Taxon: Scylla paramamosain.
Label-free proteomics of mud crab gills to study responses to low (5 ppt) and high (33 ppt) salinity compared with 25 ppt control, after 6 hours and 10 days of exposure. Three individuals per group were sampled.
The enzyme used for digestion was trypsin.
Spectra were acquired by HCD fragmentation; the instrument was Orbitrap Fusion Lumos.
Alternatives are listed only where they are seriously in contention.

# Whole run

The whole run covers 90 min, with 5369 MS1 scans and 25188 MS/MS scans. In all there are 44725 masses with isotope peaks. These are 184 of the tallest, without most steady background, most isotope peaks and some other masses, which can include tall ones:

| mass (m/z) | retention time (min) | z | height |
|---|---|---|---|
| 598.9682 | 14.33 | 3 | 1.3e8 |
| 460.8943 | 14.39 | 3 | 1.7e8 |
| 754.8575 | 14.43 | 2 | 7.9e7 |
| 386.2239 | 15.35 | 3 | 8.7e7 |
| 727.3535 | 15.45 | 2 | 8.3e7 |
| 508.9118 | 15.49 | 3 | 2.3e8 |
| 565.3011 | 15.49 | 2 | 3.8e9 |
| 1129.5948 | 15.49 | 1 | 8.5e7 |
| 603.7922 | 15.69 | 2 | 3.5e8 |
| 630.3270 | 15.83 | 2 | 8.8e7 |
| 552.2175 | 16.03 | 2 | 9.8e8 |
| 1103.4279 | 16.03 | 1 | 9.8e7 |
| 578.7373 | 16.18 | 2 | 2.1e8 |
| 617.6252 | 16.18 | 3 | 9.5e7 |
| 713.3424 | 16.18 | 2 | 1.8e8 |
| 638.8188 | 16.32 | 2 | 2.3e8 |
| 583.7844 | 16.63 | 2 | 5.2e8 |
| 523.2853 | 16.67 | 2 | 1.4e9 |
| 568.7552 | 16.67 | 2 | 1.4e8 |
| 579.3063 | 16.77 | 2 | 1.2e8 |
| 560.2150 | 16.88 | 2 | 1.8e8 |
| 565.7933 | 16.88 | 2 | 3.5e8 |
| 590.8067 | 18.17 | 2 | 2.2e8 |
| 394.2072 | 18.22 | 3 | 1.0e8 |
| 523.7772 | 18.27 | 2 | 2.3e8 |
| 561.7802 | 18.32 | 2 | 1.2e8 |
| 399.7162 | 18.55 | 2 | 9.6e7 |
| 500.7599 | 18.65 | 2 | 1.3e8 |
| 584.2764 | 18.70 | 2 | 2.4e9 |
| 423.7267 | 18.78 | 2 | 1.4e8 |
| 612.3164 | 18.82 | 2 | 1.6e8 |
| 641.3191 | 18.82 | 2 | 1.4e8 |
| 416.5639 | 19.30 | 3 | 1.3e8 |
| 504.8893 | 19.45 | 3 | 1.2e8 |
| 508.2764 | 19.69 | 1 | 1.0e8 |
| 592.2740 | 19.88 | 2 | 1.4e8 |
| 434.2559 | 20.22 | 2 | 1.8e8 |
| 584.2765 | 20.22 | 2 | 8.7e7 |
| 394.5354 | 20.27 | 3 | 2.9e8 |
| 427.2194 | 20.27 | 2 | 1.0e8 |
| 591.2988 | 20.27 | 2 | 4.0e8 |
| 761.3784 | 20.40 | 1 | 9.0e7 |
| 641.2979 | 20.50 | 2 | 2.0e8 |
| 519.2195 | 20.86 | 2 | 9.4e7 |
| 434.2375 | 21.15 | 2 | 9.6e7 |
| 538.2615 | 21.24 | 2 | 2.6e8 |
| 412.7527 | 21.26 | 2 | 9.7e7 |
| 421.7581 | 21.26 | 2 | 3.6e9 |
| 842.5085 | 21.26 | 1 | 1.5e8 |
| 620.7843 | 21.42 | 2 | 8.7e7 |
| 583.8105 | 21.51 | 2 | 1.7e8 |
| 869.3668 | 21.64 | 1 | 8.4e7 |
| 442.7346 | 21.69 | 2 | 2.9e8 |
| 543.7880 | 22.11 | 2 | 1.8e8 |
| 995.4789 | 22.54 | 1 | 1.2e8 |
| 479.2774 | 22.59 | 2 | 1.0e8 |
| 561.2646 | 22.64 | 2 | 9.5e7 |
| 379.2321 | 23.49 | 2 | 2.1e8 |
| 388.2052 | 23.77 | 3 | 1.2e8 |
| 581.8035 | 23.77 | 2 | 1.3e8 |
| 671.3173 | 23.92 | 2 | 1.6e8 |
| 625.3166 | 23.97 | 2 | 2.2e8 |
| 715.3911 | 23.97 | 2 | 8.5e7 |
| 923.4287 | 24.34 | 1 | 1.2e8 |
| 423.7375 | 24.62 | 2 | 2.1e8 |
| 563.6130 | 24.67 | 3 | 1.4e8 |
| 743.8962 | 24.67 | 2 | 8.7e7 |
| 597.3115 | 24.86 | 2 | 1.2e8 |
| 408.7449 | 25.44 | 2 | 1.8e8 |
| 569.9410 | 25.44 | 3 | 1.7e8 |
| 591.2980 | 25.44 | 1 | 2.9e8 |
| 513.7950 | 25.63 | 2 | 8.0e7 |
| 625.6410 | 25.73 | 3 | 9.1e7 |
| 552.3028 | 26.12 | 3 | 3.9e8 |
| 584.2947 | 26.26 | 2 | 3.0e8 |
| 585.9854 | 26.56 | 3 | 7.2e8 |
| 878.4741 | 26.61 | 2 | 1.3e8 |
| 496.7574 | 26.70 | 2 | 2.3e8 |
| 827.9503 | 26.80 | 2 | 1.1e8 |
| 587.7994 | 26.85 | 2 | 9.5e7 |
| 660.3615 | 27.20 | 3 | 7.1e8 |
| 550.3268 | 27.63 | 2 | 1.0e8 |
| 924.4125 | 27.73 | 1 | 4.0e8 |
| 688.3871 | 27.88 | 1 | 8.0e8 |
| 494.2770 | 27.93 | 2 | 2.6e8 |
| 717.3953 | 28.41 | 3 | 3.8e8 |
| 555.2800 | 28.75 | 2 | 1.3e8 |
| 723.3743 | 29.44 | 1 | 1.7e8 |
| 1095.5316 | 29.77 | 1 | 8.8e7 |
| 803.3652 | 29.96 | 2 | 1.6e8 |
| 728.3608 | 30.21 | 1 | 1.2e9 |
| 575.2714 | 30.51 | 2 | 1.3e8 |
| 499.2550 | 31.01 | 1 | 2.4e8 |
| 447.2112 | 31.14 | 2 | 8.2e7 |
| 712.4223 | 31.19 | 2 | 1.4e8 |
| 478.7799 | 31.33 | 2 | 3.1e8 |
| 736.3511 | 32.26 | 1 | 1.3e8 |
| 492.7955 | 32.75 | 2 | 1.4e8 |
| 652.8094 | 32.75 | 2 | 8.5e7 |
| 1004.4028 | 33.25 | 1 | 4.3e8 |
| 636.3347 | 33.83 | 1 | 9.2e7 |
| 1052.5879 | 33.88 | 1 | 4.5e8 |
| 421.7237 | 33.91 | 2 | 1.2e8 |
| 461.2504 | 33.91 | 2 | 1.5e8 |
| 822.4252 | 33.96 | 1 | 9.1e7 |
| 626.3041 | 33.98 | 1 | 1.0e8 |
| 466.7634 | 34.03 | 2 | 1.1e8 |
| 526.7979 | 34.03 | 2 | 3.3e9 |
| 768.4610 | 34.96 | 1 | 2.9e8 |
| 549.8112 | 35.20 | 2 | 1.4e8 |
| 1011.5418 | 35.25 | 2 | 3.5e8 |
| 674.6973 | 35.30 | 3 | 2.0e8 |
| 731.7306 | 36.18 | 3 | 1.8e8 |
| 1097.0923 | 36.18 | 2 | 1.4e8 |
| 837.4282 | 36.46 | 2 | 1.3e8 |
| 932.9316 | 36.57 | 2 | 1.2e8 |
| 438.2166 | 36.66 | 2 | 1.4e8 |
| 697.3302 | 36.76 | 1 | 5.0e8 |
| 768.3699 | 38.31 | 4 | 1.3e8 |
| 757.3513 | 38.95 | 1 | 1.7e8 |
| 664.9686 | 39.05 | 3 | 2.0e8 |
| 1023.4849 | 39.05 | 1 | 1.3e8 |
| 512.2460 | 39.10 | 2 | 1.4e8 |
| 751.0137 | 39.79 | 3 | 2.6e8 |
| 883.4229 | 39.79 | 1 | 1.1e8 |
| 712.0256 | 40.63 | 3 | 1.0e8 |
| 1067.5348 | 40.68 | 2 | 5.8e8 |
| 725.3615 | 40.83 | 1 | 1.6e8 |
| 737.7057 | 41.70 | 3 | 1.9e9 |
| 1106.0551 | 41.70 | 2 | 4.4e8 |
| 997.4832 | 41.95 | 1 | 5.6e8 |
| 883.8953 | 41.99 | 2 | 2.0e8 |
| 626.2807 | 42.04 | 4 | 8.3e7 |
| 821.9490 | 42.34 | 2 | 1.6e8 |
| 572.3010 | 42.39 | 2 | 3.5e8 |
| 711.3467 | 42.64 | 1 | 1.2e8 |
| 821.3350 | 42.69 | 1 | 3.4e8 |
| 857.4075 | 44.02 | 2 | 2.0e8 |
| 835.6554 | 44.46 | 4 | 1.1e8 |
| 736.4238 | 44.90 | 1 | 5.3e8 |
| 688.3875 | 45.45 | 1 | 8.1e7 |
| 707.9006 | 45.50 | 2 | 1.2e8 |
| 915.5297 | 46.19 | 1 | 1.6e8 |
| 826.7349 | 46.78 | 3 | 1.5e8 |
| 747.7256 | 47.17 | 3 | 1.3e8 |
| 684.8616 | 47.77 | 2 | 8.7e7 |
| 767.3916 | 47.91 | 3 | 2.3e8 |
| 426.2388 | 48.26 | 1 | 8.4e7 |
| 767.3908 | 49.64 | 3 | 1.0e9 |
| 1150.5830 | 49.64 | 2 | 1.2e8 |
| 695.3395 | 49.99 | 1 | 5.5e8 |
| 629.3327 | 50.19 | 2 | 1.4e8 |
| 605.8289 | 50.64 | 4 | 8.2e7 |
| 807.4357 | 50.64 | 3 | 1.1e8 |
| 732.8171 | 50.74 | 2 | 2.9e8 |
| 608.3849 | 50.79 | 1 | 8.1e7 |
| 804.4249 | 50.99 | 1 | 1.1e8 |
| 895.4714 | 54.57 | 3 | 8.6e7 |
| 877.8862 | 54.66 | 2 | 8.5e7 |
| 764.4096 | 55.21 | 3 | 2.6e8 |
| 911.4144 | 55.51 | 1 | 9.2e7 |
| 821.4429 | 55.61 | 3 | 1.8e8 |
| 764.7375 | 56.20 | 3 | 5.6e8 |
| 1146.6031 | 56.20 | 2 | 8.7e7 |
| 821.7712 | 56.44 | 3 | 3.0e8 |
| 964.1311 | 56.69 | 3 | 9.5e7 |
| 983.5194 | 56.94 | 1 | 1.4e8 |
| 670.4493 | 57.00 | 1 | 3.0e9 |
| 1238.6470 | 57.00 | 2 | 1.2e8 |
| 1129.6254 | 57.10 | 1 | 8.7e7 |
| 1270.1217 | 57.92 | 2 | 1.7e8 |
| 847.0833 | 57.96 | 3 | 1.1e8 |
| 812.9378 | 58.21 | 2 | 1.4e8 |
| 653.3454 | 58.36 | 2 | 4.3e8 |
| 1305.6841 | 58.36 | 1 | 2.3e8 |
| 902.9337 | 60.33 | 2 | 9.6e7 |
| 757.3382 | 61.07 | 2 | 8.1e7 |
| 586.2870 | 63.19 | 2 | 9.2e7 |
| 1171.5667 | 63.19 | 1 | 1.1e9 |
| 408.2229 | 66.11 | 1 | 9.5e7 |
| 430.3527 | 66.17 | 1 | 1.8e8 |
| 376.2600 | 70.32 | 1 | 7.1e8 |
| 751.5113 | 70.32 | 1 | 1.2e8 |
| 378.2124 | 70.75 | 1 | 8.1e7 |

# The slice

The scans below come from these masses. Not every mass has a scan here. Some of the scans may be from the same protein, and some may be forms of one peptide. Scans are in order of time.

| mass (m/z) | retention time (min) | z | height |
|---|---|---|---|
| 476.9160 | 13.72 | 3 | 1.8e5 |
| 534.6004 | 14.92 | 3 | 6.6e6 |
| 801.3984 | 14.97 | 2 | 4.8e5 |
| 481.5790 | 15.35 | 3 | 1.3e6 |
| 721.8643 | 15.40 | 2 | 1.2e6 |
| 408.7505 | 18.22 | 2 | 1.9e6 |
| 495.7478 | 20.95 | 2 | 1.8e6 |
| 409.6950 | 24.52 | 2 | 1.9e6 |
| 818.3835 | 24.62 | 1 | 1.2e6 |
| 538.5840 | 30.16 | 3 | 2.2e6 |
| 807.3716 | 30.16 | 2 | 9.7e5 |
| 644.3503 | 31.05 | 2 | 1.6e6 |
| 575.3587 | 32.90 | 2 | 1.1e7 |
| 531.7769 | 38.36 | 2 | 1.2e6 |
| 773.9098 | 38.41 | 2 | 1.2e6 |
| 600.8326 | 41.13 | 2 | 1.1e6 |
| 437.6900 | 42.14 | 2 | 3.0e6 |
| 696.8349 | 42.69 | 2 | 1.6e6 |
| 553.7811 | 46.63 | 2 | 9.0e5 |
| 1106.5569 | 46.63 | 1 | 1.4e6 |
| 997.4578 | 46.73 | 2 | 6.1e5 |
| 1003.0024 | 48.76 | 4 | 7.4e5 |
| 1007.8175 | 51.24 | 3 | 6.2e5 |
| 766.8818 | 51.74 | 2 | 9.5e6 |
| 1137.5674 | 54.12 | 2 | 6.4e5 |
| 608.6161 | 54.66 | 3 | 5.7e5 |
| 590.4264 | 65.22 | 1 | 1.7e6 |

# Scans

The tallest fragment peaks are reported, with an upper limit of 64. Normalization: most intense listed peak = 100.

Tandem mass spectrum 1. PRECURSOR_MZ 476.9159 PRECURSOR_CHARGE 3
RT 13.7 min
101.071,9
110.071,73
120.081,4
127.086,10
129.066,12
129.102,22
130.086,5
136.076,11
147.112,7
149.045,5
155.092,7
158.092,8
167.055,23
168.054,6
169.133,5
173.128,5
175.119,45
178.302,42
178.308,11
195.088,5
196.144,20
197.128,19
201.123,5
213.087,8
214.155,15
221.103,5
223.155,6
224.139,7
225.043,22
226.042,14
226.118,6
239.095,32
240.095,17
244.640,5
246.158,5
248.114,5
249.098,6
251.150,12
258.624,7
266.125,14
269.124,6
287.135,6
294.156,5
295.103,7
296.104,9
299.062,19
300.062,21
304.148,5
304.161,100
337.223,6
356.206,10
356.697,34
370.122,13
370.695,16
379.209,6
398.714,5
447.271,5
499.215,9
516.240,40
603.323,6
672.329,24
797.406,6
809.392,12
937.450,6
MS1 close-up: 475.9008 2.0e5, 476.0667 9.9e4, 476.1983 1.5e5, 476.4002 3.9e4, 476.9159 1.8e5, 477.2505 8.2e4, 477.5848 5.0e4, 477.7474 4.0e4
Annotated peaks: 175.119: y(1); 304.161: y(2); 516.240: y(4); 258.624: y(4)^2; 672.329: y(6); 809.392: y(7); 937.450: y(8); 379.209: b(6)^2; 158.092: y(1)-17; 287.135: y(2)-17; 499.215: y(4)-17; 224.139: b(2)-18; 337.223: b(3)-18; 603.323: b(5)-17; 370.695: b(6)-17^2; 797.406: b(7)-17; 398.714: b(7)-18^2; 101.071: a(1); 214.155: a(2); 169.133: int(VP-28); 195.088: int(HG); 197.128: int(VP); 213.087: int(PD); 223.155: int(LH-28); 251.150: int(LH); 266.125: int(HQ); 294.156: int(HGV); 110.071: imm(H)
Candidate sequences:
1) QILHQHGVPDER | 0.99

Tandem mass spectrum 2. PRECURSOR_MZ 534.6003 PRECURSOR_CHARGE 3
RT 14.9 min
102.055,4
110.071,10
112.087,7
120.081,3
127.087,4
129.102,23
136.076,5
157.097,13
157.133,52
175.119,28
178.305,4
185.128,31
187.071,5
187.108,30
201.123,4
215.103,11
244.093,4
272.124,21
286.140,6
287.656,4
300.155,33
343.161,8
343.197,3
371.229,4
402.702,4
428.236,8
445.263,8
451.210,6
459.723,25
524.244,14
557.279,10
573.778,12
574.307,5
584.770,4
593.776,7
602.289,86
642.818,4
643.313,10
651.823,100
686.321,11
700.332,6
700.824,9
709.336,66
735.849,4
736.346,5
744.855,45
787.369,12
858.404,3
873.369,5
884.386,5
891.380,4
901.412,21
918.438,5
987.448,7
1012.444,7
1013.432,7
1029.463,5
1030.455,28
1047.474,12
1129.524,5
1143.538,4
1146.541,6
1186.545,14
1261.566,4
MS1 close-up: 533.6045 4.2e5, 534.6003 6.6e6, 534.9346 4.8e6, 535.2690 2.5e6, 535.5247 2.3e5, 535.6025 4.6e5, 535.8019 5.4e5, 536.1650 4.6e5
Annotated peaks: 175.119: y(1); 445.263: y(3); 574.307: y(4); 287.656: y(4)^2; 402.702: y(6)^2; 918.438: y(7); 459.723: y(7)^2; 1047.474: y(8); 524.244: y(8)^2; 1146.541: y(9); 573.778: y(9)^2; 602.289: y(10)^2; 651.823: y(11)^2; 709.336: y(12)^2; 744.855: y(13)^2; 185.128: b(2); 300.155: b(3); 428.236: y(3)-17; 557.279: y(4)-17; 686.321: y(5)-17; 787.369: y(6)-17; 901.412: y(7)-17; 451.210: y(7)-17^2; 1029.463: y(8)-18; 1030.455: y(8)-17; 1129.524: y(9)-17; 1186.545: y(10)-17; 593.776: y(10)-17^2; 642.818: y(11)-18^2; 643.313: y(11)-17^2; 700.332: y(12)-18^2; 700.824: y(12)-17^2; 735.849: y(13)-18^2; 736.346: y(13)-17^2; 157.133: a(2); 129.102: int(VG-28); 157.097: int(VG); 187.071: int(AD); 187.108: int(DV-28); 215.103: int(DV); 244.093: int(EN); 272.124: int(DVG); 286.140: int(ADV); 343.161: int(VEN); 102.055: imm(E); 112.087: imm(R-17)
Candidate sequences:
1) LADVGVENTEENRR | 0.99

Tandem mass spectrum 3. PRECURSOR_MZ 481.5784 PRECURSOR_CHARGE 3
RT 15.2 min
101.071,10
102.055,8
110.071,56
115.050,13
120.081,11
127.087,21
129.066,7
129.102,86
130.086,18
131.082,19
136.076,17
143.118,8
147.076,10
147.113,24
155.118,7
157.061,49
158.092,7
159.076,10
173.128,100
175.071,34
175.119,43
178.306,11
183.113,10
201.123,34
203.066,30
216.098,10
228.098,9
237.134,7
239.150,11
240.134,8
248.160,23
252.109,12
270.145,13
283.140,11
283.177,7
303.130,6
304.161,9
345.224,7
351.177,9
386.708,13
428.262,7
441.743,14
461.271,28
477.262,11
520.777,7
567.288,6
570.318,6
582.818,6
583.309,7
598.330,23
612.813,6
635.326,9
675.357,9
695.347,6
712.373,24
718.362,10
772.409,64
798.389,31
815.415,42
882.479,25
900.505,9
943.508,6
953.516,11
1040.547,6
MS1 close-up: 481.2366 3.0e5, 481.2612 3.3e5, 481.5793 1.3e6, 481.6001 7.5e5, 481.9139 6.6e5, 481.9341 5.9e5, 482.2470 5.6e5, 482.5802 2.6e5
Annotated peaks: 147.113: y(1); 248.160: y(2); 461.271: y(5); 598.330: y(6); 712.373: y(7); 882.479: y(9); 441.743: y(9)^2; 953.516: y(10); 477.262: y(10)^2; 1040.547: y(11); 520.777: y(11)^2; 203.066: b(2); 129.102: y(1)-18; 130.086: y(1)-17; 695.347: y(7)-17; 175.071: a(2); 216.098: int(SAG); 252.109: int(HGG); 303.130: int(SSAG); 351.177: int(HGGV); 110.071: imm(H)
Candidate sequences:
1) SDLSSAGLNHGGVTK | 0.99

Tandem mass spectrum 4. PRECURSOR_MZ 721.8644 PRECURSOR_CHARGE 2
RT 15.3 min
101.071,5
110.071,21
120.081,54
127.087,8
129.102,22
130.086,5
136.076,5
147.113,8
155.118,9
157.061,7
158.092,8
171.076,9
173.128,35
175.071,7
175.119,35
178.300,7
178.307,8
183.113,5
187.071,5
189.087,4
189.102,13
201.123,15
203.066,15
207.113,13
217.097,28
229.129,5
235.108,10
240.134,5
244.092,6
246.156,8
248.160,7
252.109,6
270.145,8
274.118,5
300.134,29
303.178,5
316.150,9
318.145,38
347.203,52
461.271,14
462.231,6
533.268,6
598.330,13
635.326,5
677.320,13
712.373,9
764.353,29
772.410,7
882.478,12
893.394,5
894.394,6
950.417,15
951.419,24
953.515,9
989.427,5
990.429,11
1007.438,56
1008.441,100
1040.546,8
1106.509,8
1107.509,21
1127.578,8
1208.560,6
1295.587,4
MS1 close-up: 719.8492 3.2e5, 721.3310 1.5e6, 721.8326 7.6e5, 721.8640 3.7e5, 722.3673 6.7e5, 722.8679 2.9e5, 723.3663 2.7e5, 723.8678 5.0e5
Same neutral mass as scan 3, in a different charge state and at about the same time. The peaks in common include that scan's y(1), y(2), y(5), y(6), y(7), y(9), y(10) and y(11).
Annotated peaks: 147.113: y(1); 248.160: y(2); 461.271: y(5); 598.330: y(6); 712.373: y(7); 882.478: y(9); 953.515: y(10); 1040.546: y(11); 1127.578: y(12); 203.066: b(2); 316.150: b(3); 129.102: y(1)-18; 130.086: y(1)-17; 175.071: a(2); 110.071: imm(H)
Candidate sequences:
1) SDLSSAGLNHGGVTK | 0.99
Probable co-eluting peptide: FSTVGGESGSADTAR, 2+, precursor 721.33. Ions: 175.119: y(1); 235.108: b(2); 246.156: y(2); 347.203: y(3); 462.231: y(4); 533.268: y(5); 677.320: y(7); 764.353: y(8); 893.394: y(9); 950.417: y(10); 1007.438: y(11); 1106.509: y(12)

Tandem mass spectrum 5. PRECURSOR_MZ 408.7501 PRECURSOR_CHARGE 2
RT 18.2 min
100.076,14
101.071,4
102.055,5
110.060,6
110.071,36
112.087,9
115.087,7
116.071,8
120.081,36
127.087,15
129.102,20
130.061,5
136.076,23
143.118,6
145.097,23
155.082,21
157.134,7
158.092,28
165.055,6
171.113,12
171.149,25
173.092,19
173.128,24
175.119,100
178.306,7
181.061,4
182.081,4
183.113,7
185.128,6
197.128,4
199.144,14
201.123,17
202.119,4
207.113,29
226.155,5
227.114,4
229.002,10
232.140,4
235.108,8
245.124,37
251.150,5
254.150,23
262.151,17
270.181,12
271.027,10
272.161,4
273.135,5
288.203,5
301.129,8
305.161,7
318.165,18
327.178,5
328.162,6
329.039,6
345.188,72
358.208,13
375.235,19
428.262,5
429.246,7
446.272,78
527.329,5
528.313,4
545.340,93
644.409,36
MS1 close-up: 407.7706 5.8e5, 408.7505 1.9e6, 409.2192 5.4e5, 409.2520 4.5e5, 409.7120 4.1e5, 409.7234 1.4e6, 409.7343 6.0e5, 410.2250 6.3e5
Annotated peaks: 175.119: y(1); 262.151: y(2); 375.235: y(3); 446.272: y(4); 545.340: y(5); 644.409: y(6); 173.092: b(2); 272.161: b(3); 158.092: y(1)-17; 245.124: y(2)-17; 358.208: y(3)-17; 428.262: y(4)-18; 429.246: y(4)-17; 527.329: y(5)-18; 528.313: y(5)-17; 155.082: b(2)-18; 254.150: b(3)-18; 145.097: a(2); 143.118: int(VA-28); 157.134: int(AL-28); 171.113: int(VA); 171.149: int(VV-28); 173.128: int(TV-28); 183.113: int(TV-18); 185.128: int(AL); 199.144: int(VV); 201.123: int(TV); 270.181: int(VVA); 112.087: imm(R-17)
Candidate sequences:
1) ATVVALSR | 0.99

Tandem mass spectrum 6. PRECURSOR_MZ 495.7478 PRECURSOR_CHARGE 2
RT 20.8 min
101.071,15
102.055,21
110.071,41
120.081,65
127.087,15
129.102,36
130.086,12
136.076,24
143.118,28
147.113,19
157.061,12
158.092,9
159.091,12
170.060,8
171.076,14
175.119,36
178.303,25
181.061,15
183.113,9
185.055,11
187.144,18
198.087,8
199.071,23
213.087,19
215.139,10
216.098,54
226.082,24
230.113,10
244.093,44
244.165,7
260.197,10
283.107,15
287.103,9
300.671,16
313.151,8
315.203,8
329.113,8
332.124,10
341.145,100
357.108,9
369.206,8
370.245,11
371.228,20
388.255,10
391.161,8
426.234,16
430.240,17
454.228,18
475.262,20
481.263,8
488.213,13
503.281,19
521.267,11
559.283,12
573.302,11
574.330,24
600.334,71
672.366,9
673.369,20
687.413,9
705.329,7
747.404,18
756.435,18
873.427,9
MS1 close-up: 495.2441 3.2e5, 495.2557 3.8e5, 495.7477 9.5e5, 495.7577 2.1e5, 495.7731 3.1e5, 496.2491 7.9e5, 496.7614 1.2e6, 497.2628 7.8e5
Annotated peaks: 147.113: y(1); 260.197: y(2); 388.255: y(3); 503.281: y(4); 600.334: y(5); 300.671: y(5)^2; 747.404: y(6); 244.093: b(2); 391.161: b(3); 488.213: b(4); 129.102: y(1)-18; 130.086: y(1)-17; 370.245: y(3)-18; 371.228: y(3)-17; 226.082: b(2)-18; 216.098: a(2); 341.145: int(PDQ); 454.228: int(PDQI); 101.071: imm(Q); 102.055: imm(E); 120.081: imm(F)
Candidate sequences:
1) NEFPDQIK | 0.99

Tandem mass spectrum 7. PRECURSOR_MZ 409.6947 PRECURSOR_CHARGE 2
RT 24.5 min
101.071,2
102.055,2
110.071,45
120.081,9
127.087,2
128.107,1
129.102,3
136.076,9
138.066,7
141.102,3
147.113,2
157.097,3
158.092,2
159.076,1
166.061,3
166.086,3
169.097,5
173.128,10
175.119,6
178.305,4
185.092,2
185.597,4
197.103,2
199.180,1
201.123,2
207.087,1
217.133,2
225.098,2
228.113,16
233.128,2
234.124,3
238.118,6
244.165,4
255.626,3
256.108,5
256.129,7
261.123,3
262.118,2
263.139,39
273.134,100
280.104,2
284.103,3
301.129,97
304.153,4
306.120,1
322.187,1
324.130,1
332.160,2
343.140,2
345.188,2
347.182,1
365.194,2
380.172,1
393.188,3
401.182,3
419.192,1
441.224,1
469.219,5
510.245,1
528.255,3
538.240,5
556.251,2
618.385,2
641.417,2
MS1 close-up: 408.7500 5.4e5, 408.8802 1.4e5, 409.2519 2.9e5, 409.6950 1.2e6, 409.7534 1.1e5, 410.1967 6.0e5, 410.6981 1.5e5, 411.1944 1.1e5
Annotated peaks: 166.086: y(1); 263.139: y(2); 301.129: b(2); 469.219: b(4); 556.251: b(5); 332.160: y(3)-18; 380.172: b(3)-18; 538.240: b(5)-18; 273.134: a(2); 441.224: a(4); 528.255: a(5); 401.182: precursor-17^2; 141.102: int(PA-28); 157.097: int(SP-28); 159.076: int(AS); 169.097: int(PA); 185.092: int(SP); 233.128: int(YP-28); 238.118: int(PAS-18); 256.129: int(PAS); 261.123: int(YP); 419.192: int(YPAS); 110.071: imm(H); 120.081: imm(F); 136.076: imm(Y)
Candidate sequences:
1) HYPASPF | 0.90

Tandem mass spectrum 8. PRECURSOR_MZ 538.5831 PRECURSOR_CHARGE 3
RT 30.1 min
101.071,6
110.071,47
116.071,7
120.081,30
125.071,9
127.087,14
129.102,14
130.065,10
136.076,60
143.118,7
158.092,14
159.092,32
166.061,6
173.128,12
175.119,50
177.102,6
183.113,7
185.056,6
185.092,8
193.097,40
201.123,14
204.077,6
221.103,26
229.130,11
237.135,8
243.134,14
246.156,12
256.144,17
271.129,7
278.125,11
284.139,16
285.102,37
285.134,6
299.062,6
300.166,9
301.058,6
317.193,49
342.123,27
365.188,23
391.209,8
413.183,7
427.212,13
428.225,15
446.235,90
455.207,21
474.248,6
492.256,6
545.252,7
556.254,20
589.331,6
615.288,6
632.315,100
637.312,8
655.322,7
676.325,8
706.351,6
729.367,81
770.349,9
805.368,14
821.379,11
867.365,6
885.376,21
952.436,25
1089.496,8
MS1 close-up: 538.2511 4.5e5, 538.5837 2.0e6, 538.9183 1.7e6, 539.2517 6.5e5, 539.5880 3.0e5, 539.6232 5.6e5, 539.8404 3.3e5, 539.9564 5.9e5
Annotated peaks: 175.119: y(1); 246.156: y(2); 317.193: y(3); 446.235: y(4); 632.315: y(5); 729.367: y(6); 365.188: y(6)^2; 285.102: b(2); 342.123: b(3); 455.207: b(4); 556.254: b(5); 655.322: b(6); 770.349: b(7); 885.376: b(8); 158.092: y(1)-17; 229.130: y(2)-17; 300.166: y(3)-17; 428.225: y(4)-18; 615.288: y(5)-17; 221.103: b(2)-64; 278.125: b(3)-64; 391.209: b(4)-64; 492.256: b(5)-64; 637.312: b(6)-18; 706.351: b(7)-64; 821.379: b(8)-64; 867.365: b(8)-18; 427.212: a(4); 173.128: int(TV-28); 183.113: int(TV-18); 201.123: int(TV); 256.144: int(PW-28); 284.139: int(PW); 413.183: int(PWE); 110.071: imm(H); 159.092: imm(W)
Candidate sequences:
1) M(+15.99)HGLTVDDPWEAAR | 0.99

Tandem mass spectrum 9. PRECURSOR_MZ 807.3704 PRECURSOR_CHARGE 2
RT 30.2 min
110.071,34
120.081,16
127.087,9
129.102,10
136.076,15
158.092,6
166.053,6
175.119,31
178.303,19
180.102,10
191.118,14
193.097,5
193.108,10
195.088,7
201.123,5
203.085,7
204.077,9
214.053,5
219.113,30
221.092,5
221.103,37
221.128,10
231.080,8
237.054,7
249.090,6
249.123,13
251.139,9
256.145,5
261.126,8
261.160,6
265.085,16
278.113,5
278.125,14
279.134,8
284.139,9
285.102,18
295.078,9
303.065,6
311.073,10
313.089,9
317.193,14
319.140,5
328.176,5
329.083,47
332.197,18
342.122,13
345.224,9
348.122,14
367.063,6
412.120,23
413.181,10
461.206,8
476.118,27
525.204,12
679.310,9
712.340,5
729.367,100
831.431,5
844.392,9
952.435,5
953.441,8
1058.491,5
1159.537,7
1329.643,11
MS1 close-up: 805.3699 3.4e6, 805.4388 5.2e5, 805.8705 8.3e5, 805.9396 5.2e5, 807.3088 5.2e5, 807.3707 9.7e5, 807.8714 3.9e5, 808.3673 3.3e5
The same neutral mass as scan 8, at another charge and at about the same time. Shared peaks include scan 8's b(2), b(3), y(1), y(3) and y(6).
Annotated peaks: 175.119: y(1); 317.193: y(3); 729.367: y(6); 844.392: y(7); 1058.491: y(9); 1159.537: y(10); 1329.643: y(12); 285.102: b(2); 342.122: b(3); 158.092: y(1)-17; 712.340: y(6)-17; 221.103: b(2)-64; 278.125: b(3)-64; 413.181: int(PWE); 110.071: imm(H)
Candidate sequences:
1) M(+15.99)HGLTVDDPWEAAR | 0.99

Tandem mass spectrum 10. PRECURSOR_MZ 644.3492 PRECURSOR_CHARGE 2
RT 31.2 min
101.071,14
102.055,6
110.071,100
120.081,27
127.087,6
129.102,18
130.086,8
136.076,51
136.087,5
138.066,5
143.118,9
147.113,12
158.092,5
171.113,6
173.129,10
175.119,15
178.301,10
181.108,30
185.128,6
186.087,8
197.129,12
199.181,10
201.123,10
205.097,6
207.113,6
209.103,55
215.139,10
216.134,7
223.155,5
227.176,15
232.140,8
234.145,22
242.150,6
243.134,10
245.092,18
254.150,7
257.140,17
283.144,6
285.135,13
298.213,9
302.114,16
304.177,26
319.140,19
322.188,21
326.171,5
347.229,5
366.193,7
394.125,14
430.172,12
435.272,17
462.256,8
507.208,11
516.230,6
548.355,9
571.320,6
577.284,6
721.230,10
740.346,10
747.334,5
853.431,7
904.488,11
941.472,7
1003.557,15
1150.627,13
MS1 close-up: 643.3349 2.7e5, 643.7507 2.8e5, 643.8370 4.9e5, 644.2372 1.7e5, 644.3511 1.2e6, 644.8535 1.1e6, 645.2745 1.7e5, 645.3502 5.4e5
Annotated peaks: 147.113: y(1); 234.145: y(2); 347.229: y(3); 462.256: y(4); 577.284: y(5); 740.346: y(6); 853.431: y(7); 1150.627: y(10); 209.103: b(2); 322.188: b(3); 435.272: b(4); 548.355: b(5); 941.472: b(8); 129.102: y(1)-18; 130.086: y(1)-17; 216.134: y(2)-18; 304.177: b(3)-18; 181.108: a(2); 173.129: int(LS-28); 185.128: int(AL); 199.181: int(LI-28); 201.123: int(LS); 227.176: int(LI); 298.213: int(ALI); 394.125: int(YDD); 507.208: int(IYDD); 110.071: imm(H); 136.076: imm(Y)
Candidate sequences:
1) HALIIYDDLSK | 0.99

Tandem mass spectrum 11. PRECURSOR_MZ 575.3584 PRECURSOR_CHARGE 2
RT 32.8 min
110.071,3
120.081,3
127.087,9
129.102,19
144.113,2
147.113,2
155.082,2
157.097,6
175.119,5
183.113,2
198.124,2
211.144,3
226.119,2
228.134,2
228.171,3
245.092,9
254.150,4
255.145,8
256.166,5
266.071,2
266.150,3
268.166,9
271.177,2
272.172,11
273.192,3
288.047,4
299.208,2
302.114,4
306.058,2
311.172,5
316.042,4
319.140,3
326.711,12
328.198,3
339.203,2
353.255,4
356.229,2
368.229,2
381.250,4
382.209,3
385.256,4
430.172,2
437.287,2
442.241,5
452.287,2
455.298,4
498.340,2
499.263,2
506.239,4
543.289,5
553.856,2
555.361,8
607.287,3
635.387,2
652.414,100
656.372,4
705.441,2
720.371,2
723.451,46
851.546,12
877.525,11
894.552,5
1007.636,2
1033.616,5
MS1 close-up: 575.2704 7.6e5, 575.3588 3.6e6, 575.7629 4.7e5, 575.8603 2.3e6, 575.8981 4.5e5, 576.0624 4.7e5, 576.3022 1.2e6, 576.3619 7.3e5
Annotated peaks: 175.119: y(1); 272.172: y(2); 385.256: y(3); 498.340: y(4); 555.361: y(5); 652.414: y(6); 326.711: y(6)^2; 723.451: y(7); 894.552: y(8); 157.097: b(2); 256.166: b(3); 255.145: y(2)-17; 368.229: y(3)-17; 635.387: y(6)-17; 877.525: y(8)-17; 1033.616: y(10)-17; 129.102: a(2); 228.171: a(3); 127.087: int(PG-28); 155.082: int(PG); 211.144: int(IP); 226.119: int(APG); 268.166: int(PGI); 271.177: int(VK(+43.01)); 328.198: int(GVK(+43.01)); 339.203: int(APGI); 381.250: int(PGII)
Candidate sequences:
1) VGVK(+43.01)APGIIPR | 0.90

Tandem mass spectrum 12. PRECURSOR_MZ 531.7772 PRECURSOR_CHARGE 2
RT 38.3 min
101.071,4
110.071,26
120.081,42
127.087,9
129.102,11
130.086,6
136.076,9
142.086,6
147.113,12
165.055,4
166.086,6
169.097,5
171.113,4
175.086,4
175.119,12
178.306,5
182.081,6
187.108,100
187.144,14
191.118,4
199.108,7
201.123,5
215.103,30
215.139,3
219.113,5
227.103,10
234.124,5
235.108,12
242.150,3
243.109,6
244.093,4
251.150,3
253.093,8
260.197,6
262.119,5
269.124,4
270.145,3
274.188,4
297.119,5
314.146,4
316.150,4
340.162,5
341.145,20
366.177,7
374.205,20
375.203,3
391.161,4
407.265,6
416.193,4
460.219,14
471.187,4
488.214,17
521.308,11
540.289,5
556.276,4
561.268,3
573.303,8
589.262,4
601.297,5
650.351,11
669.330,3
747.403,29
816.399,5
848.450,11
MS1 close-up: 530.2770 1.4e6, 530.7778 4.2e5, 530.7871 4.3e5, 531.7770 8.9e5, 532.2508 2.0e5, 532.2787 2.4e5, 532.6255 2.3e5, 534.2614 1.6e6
Annotated peaks: 147.113: y(1); 260.197: y(2); 407.265: y(3); 521.308: y(4); 650.351: y(5); 747.403: y(6); 374.205: y(6)^2; 848.450: y(7); 215.103: b(2); 316.150: b(3); 129.102: y(1)-18; 130.086: y(1)-17; 187.108: a(2); 171.113: int(TP-28); 199.108: int(TP); 201.123: int(VT); 227.103: int(PE); 234.124: int(NF-28); 244.093: int(EN); 262.119: int(NF); 341.145: int(PEN); 375.203: int(NFL); 391.161: int(ENF); 488.214: int(PENF); 601.297: int(PENFL); 120.081: imm(F)
Candidate sequences:
1) DVTPENFLK | 0.99

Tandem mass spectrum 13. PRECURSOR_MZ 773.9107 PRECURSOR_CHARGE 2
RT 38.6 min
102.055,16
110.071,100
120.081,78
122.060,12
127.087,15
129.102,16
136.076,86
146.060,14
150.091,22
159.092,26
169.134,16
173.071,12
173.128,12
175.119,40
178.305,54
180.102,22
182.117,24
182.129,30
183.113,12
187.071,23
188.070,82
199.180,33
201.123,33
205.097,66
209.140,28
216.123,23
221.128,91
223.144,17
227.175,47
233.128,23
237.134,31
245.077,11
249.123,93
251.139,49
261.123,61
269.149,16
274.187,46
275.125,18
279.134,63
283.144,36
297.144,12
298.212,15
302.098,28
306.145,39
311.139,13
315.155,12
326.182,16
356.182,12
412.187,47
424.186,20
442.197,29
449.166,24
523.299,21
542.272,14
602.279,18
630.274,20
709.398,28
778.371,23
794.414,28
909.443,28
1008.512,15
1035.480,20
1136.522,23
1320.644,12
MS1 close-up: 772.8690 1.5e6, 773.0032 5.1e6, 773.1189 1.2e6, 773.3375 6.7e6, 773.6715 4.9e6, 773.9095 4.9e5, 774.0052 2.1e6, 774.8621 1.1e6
Annotated peaks: 175.119: y(1); 274.187: y(2); 778.371: y(6); 1035.480: y(8); 1136.522: y(9); 1320.644: y(11); 227.175: b(2); 298.212: b(3); 199.180: a(2); 102.055: imm(E); 136.076: imm(Y)
Candidate sequences:
1) ILAITEQPYEDVR | 0.85

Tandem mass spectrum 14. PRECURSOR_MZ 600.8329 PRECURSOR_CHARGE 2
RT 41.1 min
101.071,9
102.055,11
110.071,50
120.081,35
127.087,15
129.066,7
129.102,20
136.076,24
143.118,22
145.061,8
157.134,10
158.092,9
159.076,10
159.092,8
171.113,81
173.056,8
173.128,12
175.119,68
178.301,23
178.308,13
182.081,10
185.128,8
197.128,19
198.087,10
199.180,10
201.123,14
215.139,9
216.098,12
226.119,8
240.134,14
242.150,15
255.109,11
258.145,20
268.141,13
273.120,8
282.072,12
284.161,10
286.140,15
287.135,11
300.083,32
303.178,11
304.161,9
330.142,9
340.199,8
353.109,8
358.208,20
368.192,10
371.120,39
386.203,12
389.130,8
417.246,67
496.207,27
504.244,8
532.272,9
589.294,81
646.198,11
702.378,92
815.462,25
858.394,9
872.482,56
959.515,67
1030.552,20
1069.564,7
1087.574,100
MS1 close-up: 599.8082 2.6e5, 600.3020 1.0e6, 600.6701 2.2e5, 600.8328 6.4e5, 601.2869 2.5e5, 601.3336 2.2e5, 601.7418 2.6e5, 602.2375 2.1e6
Annotated peaks: 175.119: y(1); 304.161: y(2); 417.246: y(3); 532.272: y(4); 589.294: y(5); 702.378: y(6); 815.462: y(7); 872.482: y(8); 959.515: y(9); 1030.552: y(10); 1087.574: y(11); 171.113: b(2); 242.150: b(3); 386.203: b(5); 158.092: y(1)-17; 287.135: y(2)-17; 1069.564: y(11)-18; 368.192: b(5)-18; 143.118: a(2); 358.208: a(5); 101.071: int(GA-28); 129.066: int(GA); 145.061: int(SG); 159.076: int(AS); 173.056: int(GD); 198.087: int(GAS-18); 216.098: int(GAS); 240.134: int(SGL-18); 258.145: int(SGL); 273.120: int(GASG); 286.140: int(LGD); 102.055: imm(E)
Candidate sequences:
1) IGASGLLGDIER | 0.99

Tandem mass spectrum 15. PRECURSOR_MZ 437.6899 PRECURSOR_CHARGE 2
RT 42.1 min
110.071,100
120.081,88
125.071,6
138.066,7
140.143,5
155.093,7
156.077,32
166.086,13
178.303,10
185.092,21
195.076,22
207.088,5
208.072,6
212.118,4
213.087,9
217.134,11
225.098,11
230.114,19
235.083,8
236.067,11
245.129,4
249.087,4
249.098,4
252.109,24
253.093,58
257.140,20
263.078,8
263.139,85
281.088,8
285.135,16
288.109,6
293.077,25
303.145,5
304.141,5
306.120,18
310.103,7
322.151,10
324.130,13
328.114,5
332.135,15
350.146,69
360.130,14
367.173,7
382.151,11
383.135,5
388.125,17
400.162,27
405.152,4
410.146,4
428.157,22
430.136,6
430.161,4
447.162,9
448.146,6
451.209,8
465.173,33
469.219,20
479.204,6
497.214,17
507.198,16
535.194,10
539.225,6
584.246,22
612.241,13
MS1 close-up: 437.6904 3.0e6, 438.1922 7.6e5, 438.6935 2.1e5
Annotated peaks: 166.086: y(1); 263.139: y(2); 213.087: b(2); 328.114: b(3); 465.173: b(4); 612.241: b(5); 245.129: y(2)-18; 195.076: b(2)-18; 310.103: b(3)-18; 447.162: b(4)-18; 185.092: a(2); 584.246: a(5); 350.146: int(PDH); 400.162: int(DHF); 497.214: int(PDHF); 110.071: imm(H); 120.081: imm(F)
Candidate sequences:
1) DPDHFPF | 0.95

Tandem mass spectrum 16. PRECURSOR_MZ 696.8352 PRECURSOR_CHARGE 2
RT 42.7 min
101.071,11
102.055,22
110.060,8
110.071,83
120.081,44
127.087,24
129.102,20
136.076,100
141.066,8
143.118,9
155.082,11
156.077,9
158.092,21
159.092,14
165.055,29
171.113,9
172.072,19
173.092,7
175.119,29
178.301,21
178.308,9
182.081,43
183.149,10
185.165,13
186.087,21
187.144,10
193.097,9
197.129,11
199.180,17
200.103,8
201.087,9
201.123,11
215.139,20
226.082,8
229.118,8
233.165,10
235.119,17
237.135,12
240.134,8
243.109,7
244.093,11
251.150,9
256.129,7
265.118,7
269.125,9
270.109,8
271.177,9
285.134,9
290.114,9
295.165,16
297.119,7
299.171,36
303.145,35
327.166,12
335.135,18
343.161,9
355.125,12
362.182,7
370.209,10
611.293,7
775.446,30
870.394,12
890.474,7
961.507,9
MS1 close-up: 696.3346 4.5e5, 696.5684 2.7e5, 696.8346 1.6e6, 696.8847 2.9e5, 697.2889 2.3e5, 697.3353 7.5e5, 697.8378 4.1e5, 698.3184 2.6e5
Annotated peaks: 182.081: y(1); 295.165: y(2); 186.087: b(2); 299.171: b(3); 370.209: b(4); 870.394: b(8); 158.092: a(2); 271.177: a(3); 343.161: int(NEV); 101.071: imm(Q); 102.055: imm(E); 136.076: imm(Y)
Candidate sequences:
1) NALAQENEVELY | 0.99

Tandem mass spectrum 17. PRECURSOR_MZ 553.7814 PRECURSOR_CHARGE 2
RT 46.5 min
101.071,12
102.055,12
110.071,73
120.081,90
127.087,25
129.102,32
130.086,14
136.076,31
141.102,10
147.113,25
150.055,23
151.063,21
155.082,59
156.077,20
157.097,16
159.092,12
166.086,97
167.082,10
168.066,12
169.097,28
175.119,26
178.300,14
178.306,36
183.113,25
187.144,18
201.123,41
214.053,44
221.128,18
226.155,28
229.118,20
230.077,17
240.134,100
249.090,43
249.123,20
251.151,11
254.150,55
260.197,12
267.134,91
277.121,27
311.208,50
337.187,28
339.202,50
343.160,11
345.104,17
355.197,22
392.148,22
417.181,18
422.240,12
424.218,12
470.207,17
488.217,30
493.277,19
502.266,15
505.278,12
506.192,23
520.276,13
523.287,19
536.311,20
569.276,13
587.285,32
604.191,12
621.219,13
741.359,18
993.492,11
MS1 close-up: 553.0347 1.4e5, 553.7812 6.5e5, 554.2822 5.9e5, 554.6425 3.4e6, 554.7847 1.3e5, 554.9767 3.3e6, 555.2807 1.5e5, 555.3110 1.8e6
Annotated peaks: 166.086: y(1); 267.134: y(2); 520.276: y(5); 249.090: b(2); 417.181: b(4); 488.217: b(5); 587.285: b(6); 741.359: b(8); 249.123: y(2)-18; 502.266: y(5)-18; 424.218: b(5)-64; 470.207: b(5)-18; 523.287: b(6)-64; 569.276: b(6)-18; 240.134: int(PAA); 254.150: int(VPG); 339.202: int(PAAV); 355.197: int(PGVT); 493.277: int(PAAVPG); 120.081: imm(F)
Candidate sequences:
1) TM(+15.99)PAAVPGVTF | 0.99

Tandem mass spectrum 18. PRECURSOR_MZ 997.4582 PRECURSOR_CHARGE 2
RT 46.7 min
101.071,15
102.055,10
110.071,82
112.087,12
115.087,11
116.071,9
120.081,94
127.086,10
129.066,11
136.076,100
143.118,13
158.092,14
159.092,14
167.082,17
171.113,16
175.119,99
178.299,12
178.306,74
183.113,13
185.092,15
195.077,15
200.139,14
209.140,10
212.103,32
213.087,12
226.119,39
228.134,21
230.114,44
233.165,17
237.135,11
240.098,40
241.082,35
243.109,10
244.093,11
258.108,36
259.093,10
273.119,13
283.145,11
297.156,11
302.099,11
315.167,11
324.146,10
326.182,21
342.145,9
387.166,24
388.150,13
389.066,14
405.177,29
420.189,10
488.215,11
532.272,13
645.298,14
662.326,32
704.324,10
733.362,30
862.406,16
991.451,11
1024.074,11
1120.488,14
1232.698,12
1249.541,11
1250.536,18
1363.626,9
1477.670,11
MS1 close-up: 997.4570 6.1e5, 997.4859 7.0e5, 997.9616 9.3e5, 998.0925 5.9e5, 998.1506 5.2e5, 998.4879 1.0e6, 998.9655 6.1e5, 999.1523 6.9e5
Annotated peaks: 175.119: y(1); 662.326: y(5); 733.362: y(6); 862.406: y(7); 991.451: y(8); 1120.488: y(9); 1249.541: y(10); 258.108: b(2); 405.177: b(3); 158.092: y(1)-17; 273.119: y(2)-17; 420.189: y(3)-17; 645.298: y(5)-17; 240.098: b(2)-18; 241.082: b(2)-17; 387.166: b(3)-18; 388.150: b(3)-17; 101.071: a(1); 230.114: a(2); 200.139: int(IN-28); 226.119: int(PQ); 228.134: int(IN); 259.093: int(EE); 297.156: int(APQ); 488.215: int(PQFD); 102.055: imm(E); 112.087: imm(R-17); 120.081: imm(F)
Candidate sequences:
1) QEFINLEEEEAPQFDR | 0.99

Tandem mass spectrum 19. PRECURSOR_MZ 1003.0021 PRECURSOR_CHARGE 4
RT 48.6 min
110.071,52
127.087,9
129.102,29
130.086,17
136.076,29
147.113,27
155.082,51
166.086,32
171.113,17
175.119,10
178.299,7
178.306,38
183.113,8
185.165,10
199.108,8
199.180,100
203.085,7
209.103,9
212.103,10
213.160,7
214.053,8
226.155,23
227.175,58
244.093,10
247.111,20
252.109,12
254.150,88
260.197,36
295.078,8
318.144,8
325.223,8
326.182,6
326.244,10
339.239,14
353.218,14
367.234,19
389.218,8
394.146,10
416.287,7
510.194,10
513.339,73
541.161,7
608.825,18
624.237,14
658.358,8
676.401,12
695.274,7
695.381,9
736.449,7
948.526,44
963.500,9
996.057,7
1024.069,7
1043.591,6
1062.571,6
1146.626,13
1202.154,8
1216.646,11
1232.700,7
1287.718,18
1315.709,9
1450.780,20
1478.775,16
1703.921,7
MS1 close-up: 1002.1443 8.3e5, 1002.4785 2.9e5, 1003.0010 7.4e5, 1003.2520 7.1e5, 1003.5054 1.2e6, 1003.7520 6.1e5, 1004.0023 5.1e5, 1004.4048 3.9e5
Annotated peaks: 147.113: y(1); 260.197: y(2); 416.287: y(4); 513.339: y(5); 676.401: y(6); 1043.591: y(10); 996.057: y(19)^2; 1216.646: y(23)^2; 227.175: b(2); 326.244: b(3); 129.102: y(1)-18; 130.086: y(1)-17; 199.180: a(2); 254.150: int(PGV); 318.144: int(YPG); 353.218: int(PGVV); 367.234: int(PGVL); 394.146: int(VM(+15.99)M(+15.99)); 510.194: int(HNEE); 541.161: int(M(+15.99)YDD); 110.071: imm(H); 136.076: imm(Y)
Candidate sequences:
1) IIVM(+15.99)M(+15.99)YDDLAHNEENPTPGVVINRPDGPNVYPGVLK | 0.90

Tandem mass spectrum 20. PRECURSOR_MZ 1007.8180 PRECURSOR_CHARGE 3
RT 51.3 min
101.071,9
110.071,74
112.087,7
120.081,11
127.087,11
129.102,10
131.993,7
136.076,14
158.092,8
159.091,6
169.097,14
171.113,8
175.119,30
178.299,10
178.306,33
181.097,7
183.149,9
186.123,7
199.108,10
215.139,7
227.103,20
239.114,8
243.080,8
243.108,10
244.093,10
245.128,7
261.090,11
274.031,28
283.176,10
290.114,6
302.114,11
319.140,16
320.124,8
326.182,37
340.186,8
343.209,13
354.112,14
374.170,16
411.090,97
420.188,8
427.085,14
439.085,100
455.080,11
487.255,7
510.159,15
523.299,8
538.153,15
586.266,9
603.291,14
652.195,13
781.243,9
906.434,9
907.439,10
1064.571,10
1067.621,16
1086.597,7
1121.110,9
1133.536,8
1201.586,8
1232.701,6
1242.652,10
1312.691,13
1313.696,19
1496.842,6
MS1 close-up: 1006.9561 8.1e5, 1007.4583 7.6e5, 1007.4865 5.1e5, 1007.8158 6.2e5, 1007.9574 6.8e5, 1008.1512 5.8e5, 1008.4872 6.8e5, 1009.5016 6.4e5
Annotated peaks: no assignments
Candidate sequences: not identified

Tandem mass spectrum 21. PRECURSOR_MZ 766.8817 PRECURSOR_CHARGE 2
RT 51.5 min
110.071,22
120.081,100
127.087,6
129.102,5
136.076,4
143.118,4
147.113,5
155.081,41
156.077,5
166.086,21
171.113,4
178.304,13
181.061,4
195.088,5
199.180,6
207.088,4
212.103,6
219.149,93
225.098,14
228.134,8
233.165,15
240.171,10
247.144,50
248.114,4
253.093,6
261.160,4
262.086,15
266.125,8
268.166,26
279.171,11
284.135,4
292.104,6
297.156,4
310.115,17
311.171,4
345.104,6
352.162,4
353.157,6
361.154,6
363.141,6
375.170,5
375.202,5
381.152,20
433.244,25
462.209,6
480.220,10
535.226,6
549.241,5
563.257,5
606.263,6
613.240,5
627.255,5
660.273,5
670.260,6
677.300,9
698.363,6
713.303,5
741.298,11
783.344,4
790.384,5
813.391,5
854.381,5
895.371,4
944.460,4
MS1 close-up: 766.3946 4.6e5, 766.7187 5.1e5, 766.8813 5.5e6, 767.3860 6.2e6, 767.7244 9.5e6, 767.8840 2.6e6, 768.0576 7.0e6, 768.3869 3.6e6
Annotated peaks: 166.086: y(1); 279.171: y(2); 433.244: y(4); 698.363: y(7); 813.391: y(8); 247.144: b(2); 261.160: y(2)-18; 219.149: a(2); 127.087: int(PG-28); 143.118: int(GL-28); 155.081: int(PG); 171.113: int(GL); 195.088: int(HG); 225.098: int(DH-28); 228.134: int(IN); 253.093: int(DH); 262.086: int(NM(+15.99)); 266.125: int(HGA); 268.166: int(PGL); 310.115: int(DHG); 352.162: int(VDH); 361.154: int(NM(+15.99)V); 375.170: int(INM(+15.99)); 375.202: int(FIN); 381.152: int(DHGA); 110.071: imm(H); 120.081: imm(F)
Candidate sequences:
1) VFINM(+15.99)VDHGAPGLF | 0.65

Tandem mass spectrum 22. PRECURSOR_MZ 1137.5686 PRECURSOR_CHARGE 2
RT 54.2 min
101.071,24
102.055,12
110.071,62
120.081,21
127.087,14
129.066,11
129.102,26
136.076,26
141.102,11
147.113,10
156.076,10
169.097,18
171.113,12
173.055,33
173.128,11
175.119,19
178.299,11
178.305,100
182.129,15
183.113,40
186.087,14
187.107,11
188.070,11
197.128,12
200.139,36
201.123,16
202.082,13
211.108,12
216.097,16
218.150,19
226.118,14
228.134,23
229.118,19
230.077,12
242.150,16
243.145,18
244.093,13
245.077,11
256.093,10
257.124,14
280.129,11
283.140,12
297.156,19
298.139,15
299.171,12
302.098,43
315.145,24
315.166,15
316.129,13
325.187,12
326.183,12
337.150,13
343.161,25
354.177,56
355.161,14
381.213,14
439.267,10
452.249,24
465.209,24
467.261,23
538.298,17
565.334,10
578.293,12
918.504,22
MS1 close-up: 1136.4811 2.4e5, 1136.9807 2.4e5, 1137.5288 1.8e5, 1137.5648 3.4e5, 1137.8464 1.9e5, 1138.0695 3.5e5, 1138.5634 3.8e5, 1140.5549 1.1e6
Annotated peaks: 147.113: y(1); 218.150: y(2); 381.213: y(3); 452.249: y(4); 565.334: y(5); 918.504: y(9); 173.055: b(2); 302.098: b(3); 129.102: y(1)-18; 200.139: y(2)-18; 201.123: y(2)-17; 101.071: imm(Q); 102.055: imm(E); 136.076: imm(Y)
Candidate sequences:
1) GDEVADSVNDLIQPAGQIAYAK | 0.80

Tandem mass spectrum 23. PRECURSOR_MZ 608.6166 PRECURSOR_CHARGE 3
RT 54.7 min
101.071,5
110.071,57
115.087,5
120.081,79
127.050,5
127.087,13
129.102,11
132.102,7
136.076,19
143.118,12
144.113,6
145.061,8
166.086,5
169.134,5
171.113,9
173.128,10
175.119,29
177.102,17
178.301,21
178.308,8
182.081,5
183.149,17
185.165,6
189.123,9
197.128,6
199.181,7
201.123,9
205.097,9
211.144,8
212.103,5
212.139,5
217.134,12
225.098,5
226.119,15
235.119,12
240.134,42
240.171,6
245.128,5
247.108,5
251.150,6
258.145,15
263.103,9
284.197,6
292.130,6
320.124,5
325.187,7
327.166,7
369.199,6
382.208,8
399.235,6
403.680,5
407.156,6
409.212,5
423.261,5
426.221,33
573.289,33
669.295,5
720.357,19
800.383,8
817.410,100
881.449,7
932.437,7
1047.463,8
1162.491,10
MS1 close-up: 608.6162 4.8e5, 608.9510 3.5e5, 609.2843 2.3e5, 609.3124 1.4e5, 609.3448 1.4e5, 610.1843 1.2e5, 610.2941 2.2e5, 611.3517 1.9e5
Annotated peaks: 175.119: y(1); 369.199: y(3); 426.221: y(4); 573.289: y(5); 720.357: y(6); 817.410: y(7); 409.212: y(7)^2; 932.437: y(8); 1047.463: y(9); 1162.491: y(10); 145.061: b(2); 258.145: b(3); 800.383: y(7)-17; 127.050: b(2)-18; 240.134: b(3)-18; 173.128: int(SL-28); 177.102: int(GF-28); 201.123: int(SL); 205.097: int(GF); 217.134: int(PF-28); 245.128: int(PF); 263.103: int(FD); 292.130: int(SGF); 320.124: int(GFD); 407.156: int(SGFD); 110.071: imm(H); 120.081: imm(F)
Candidate sequences:
1) GSLLSGFDDDPFFGGHR | 0.99

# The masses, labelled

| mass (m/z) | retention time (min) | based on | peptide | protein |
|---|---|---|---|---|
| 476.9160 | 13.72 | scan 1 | QILHQHGVPDER | legumain (A0AAW0T2Z2) |
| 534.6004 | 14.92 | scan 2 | LADVGVENTEENRR | Fructose-bisphosphate aldolase (A0AAW0UZ95) |
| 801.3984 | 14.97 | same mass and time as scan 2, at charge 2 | LADVGVENTEENRR | Fructose-bisphosphate aldolase (A0AAW0UZ95) |
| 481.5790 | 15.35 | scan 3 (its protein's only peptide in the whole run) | SDLSSAGLNHGGVTK | Uncharacterized protein (A0AAW0V6V9) (rests on one peptide) |
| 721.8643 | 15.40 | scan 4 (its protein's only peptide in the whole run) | SDLSSAGLNHGGVTK | Uncharacterized protein (A0AAW0V6V9) (rests on one peptide) |
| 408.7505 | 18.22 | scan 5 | ATVVALSR | Fructose-bisphosphate aldolase (A0AAW0UZ95) |
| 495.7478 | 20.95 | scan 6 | NEFPDQIK | Ras-related protein Rab-7a (A0AAW0UFJ4) |
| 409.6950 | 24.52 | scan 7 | HYPASPF | C-type lectin domain-containing protein (A0AAW0TJV0) |
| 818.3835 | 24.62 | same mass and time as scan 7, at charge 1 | HYPASPF | C-type lectin domain-containing protein (A0AAW0TJV0) |
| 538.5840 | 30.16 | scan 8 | M(+15.99)HGLTVDDPWEAAR | glutathione transferase (A0AAW0SL11) |
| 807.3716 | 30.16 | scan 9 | M(+15.99)HGLTVDDPWEAAR | glutathione transferase (A0AAW0SL11) |
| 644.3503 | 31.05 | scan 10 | HALIIYDDLSK | ATP synthase subunit alpha (A0AAW0SJ94) |
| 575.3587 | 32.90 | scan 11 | VGVK(+43.01)APGIIPR | ATP synthase subunit alpha (A0AAW0SJ94) |
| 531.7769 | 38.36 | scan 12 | DVTPENFLK | legumain (A0AAW0T2Z2) |
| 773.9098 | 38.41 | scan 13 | ILAITEQPYEDVR | glutathione transferase (A0AAW0SL11) |
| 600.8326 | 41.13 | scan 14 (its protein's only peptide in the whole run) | IGASGLLGDIER | Deoxyribose-phosphate aldolase (A0AAW0UC02) (rests on one peptide) |
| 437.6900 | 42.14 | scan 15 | DPDHFPF | Ras-related protein Rab-7a (A0AAW0UFJ4) |
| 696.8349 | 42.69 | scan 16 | NALAQENEVELY | Ras-related protein Rab-7a (A0AAW0UFJ4) |
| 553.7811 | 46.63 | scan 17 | TM(+15.99)PAAVPGVTF | Fructose-bisphosphate aldolase (A0AAW0UZ95) |
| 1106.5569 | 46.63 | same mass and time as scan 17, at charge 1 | TM(+15.99)PAAVPGVTF | Fructose-bisphosphate aldolase (A0AAW0UZ95) |
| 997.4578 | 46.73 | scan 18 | QEFINLEEEEAPQFDR | Myeloid leukemia factor (A0AAW0SSP0) |
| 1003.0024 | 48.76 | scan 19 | IIVM(+15.99)M(+15.99)YDDLAHNEENPTPGVVINRPDGPNVYPGVLK | legumain (A0AAW0T2Z2) |
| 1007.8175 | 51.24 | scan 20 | unlabelled | - |
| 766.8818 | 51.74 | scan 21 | VFINM(+15.99)VDHGAPGLF (uncertain) | legumain (A0AAW0T2Z2), if the peptide is right |
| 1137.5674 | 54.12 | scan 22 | GDEVADSVNDLIQPAGQIAYAK (uncertain) | glutathione transferase (A0AAW0SL11), if the peptide is right |
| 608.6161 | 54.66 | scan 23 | GSLLSGFDDDPFFGGHR | Myeloid leukemia factor (A0AAW0SSP0) |
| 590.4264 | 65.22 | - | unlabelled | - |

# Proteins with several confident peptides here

- Scans 1, 12 and 19: 3 peptides of legumain (O3P69_015146, A0AAW0T2Z2). These scans cover residues 57-104 and 110-118 of its 448 residues. Scan 21 may belong here too.
- Scans 2, 5 and 17: 3 peptides of Fructose-bisphosphate aldolase (O3P69_001660, A0AAW0UZ95). These scans cover residues 44-57 and 252-270 of its 365 residues.
- Scans 6, 15 and 16: 3 peptides of Ras-related protein Rab-7a (O3P69_004195, A0AAW0UFJ4). These scans cover residues 114-120 and 172-191 of its 205 residues.
- Scans 8, 9 and 13: 2 peptides of glutathione transferase (O3P69_008635, A0AAW0SL11). These scans cover residues 36-48 and 90-103 of its 356 residues. Scan 22 may belong here too.
- Scans 10 and 11: 2 peptides of ATP synthase subunit alpha (O3P69_017724, A0AAW0SJ94). These scans cover residues 169-179 and 303-313 of its 550 residues.
- Scans 18 and 23: 2 peptides of Myeloid leukemia factor (O3P69_011123, A0AAW0SSP0). These scans cover residues 5-21 and 183-198 of its 351 residues.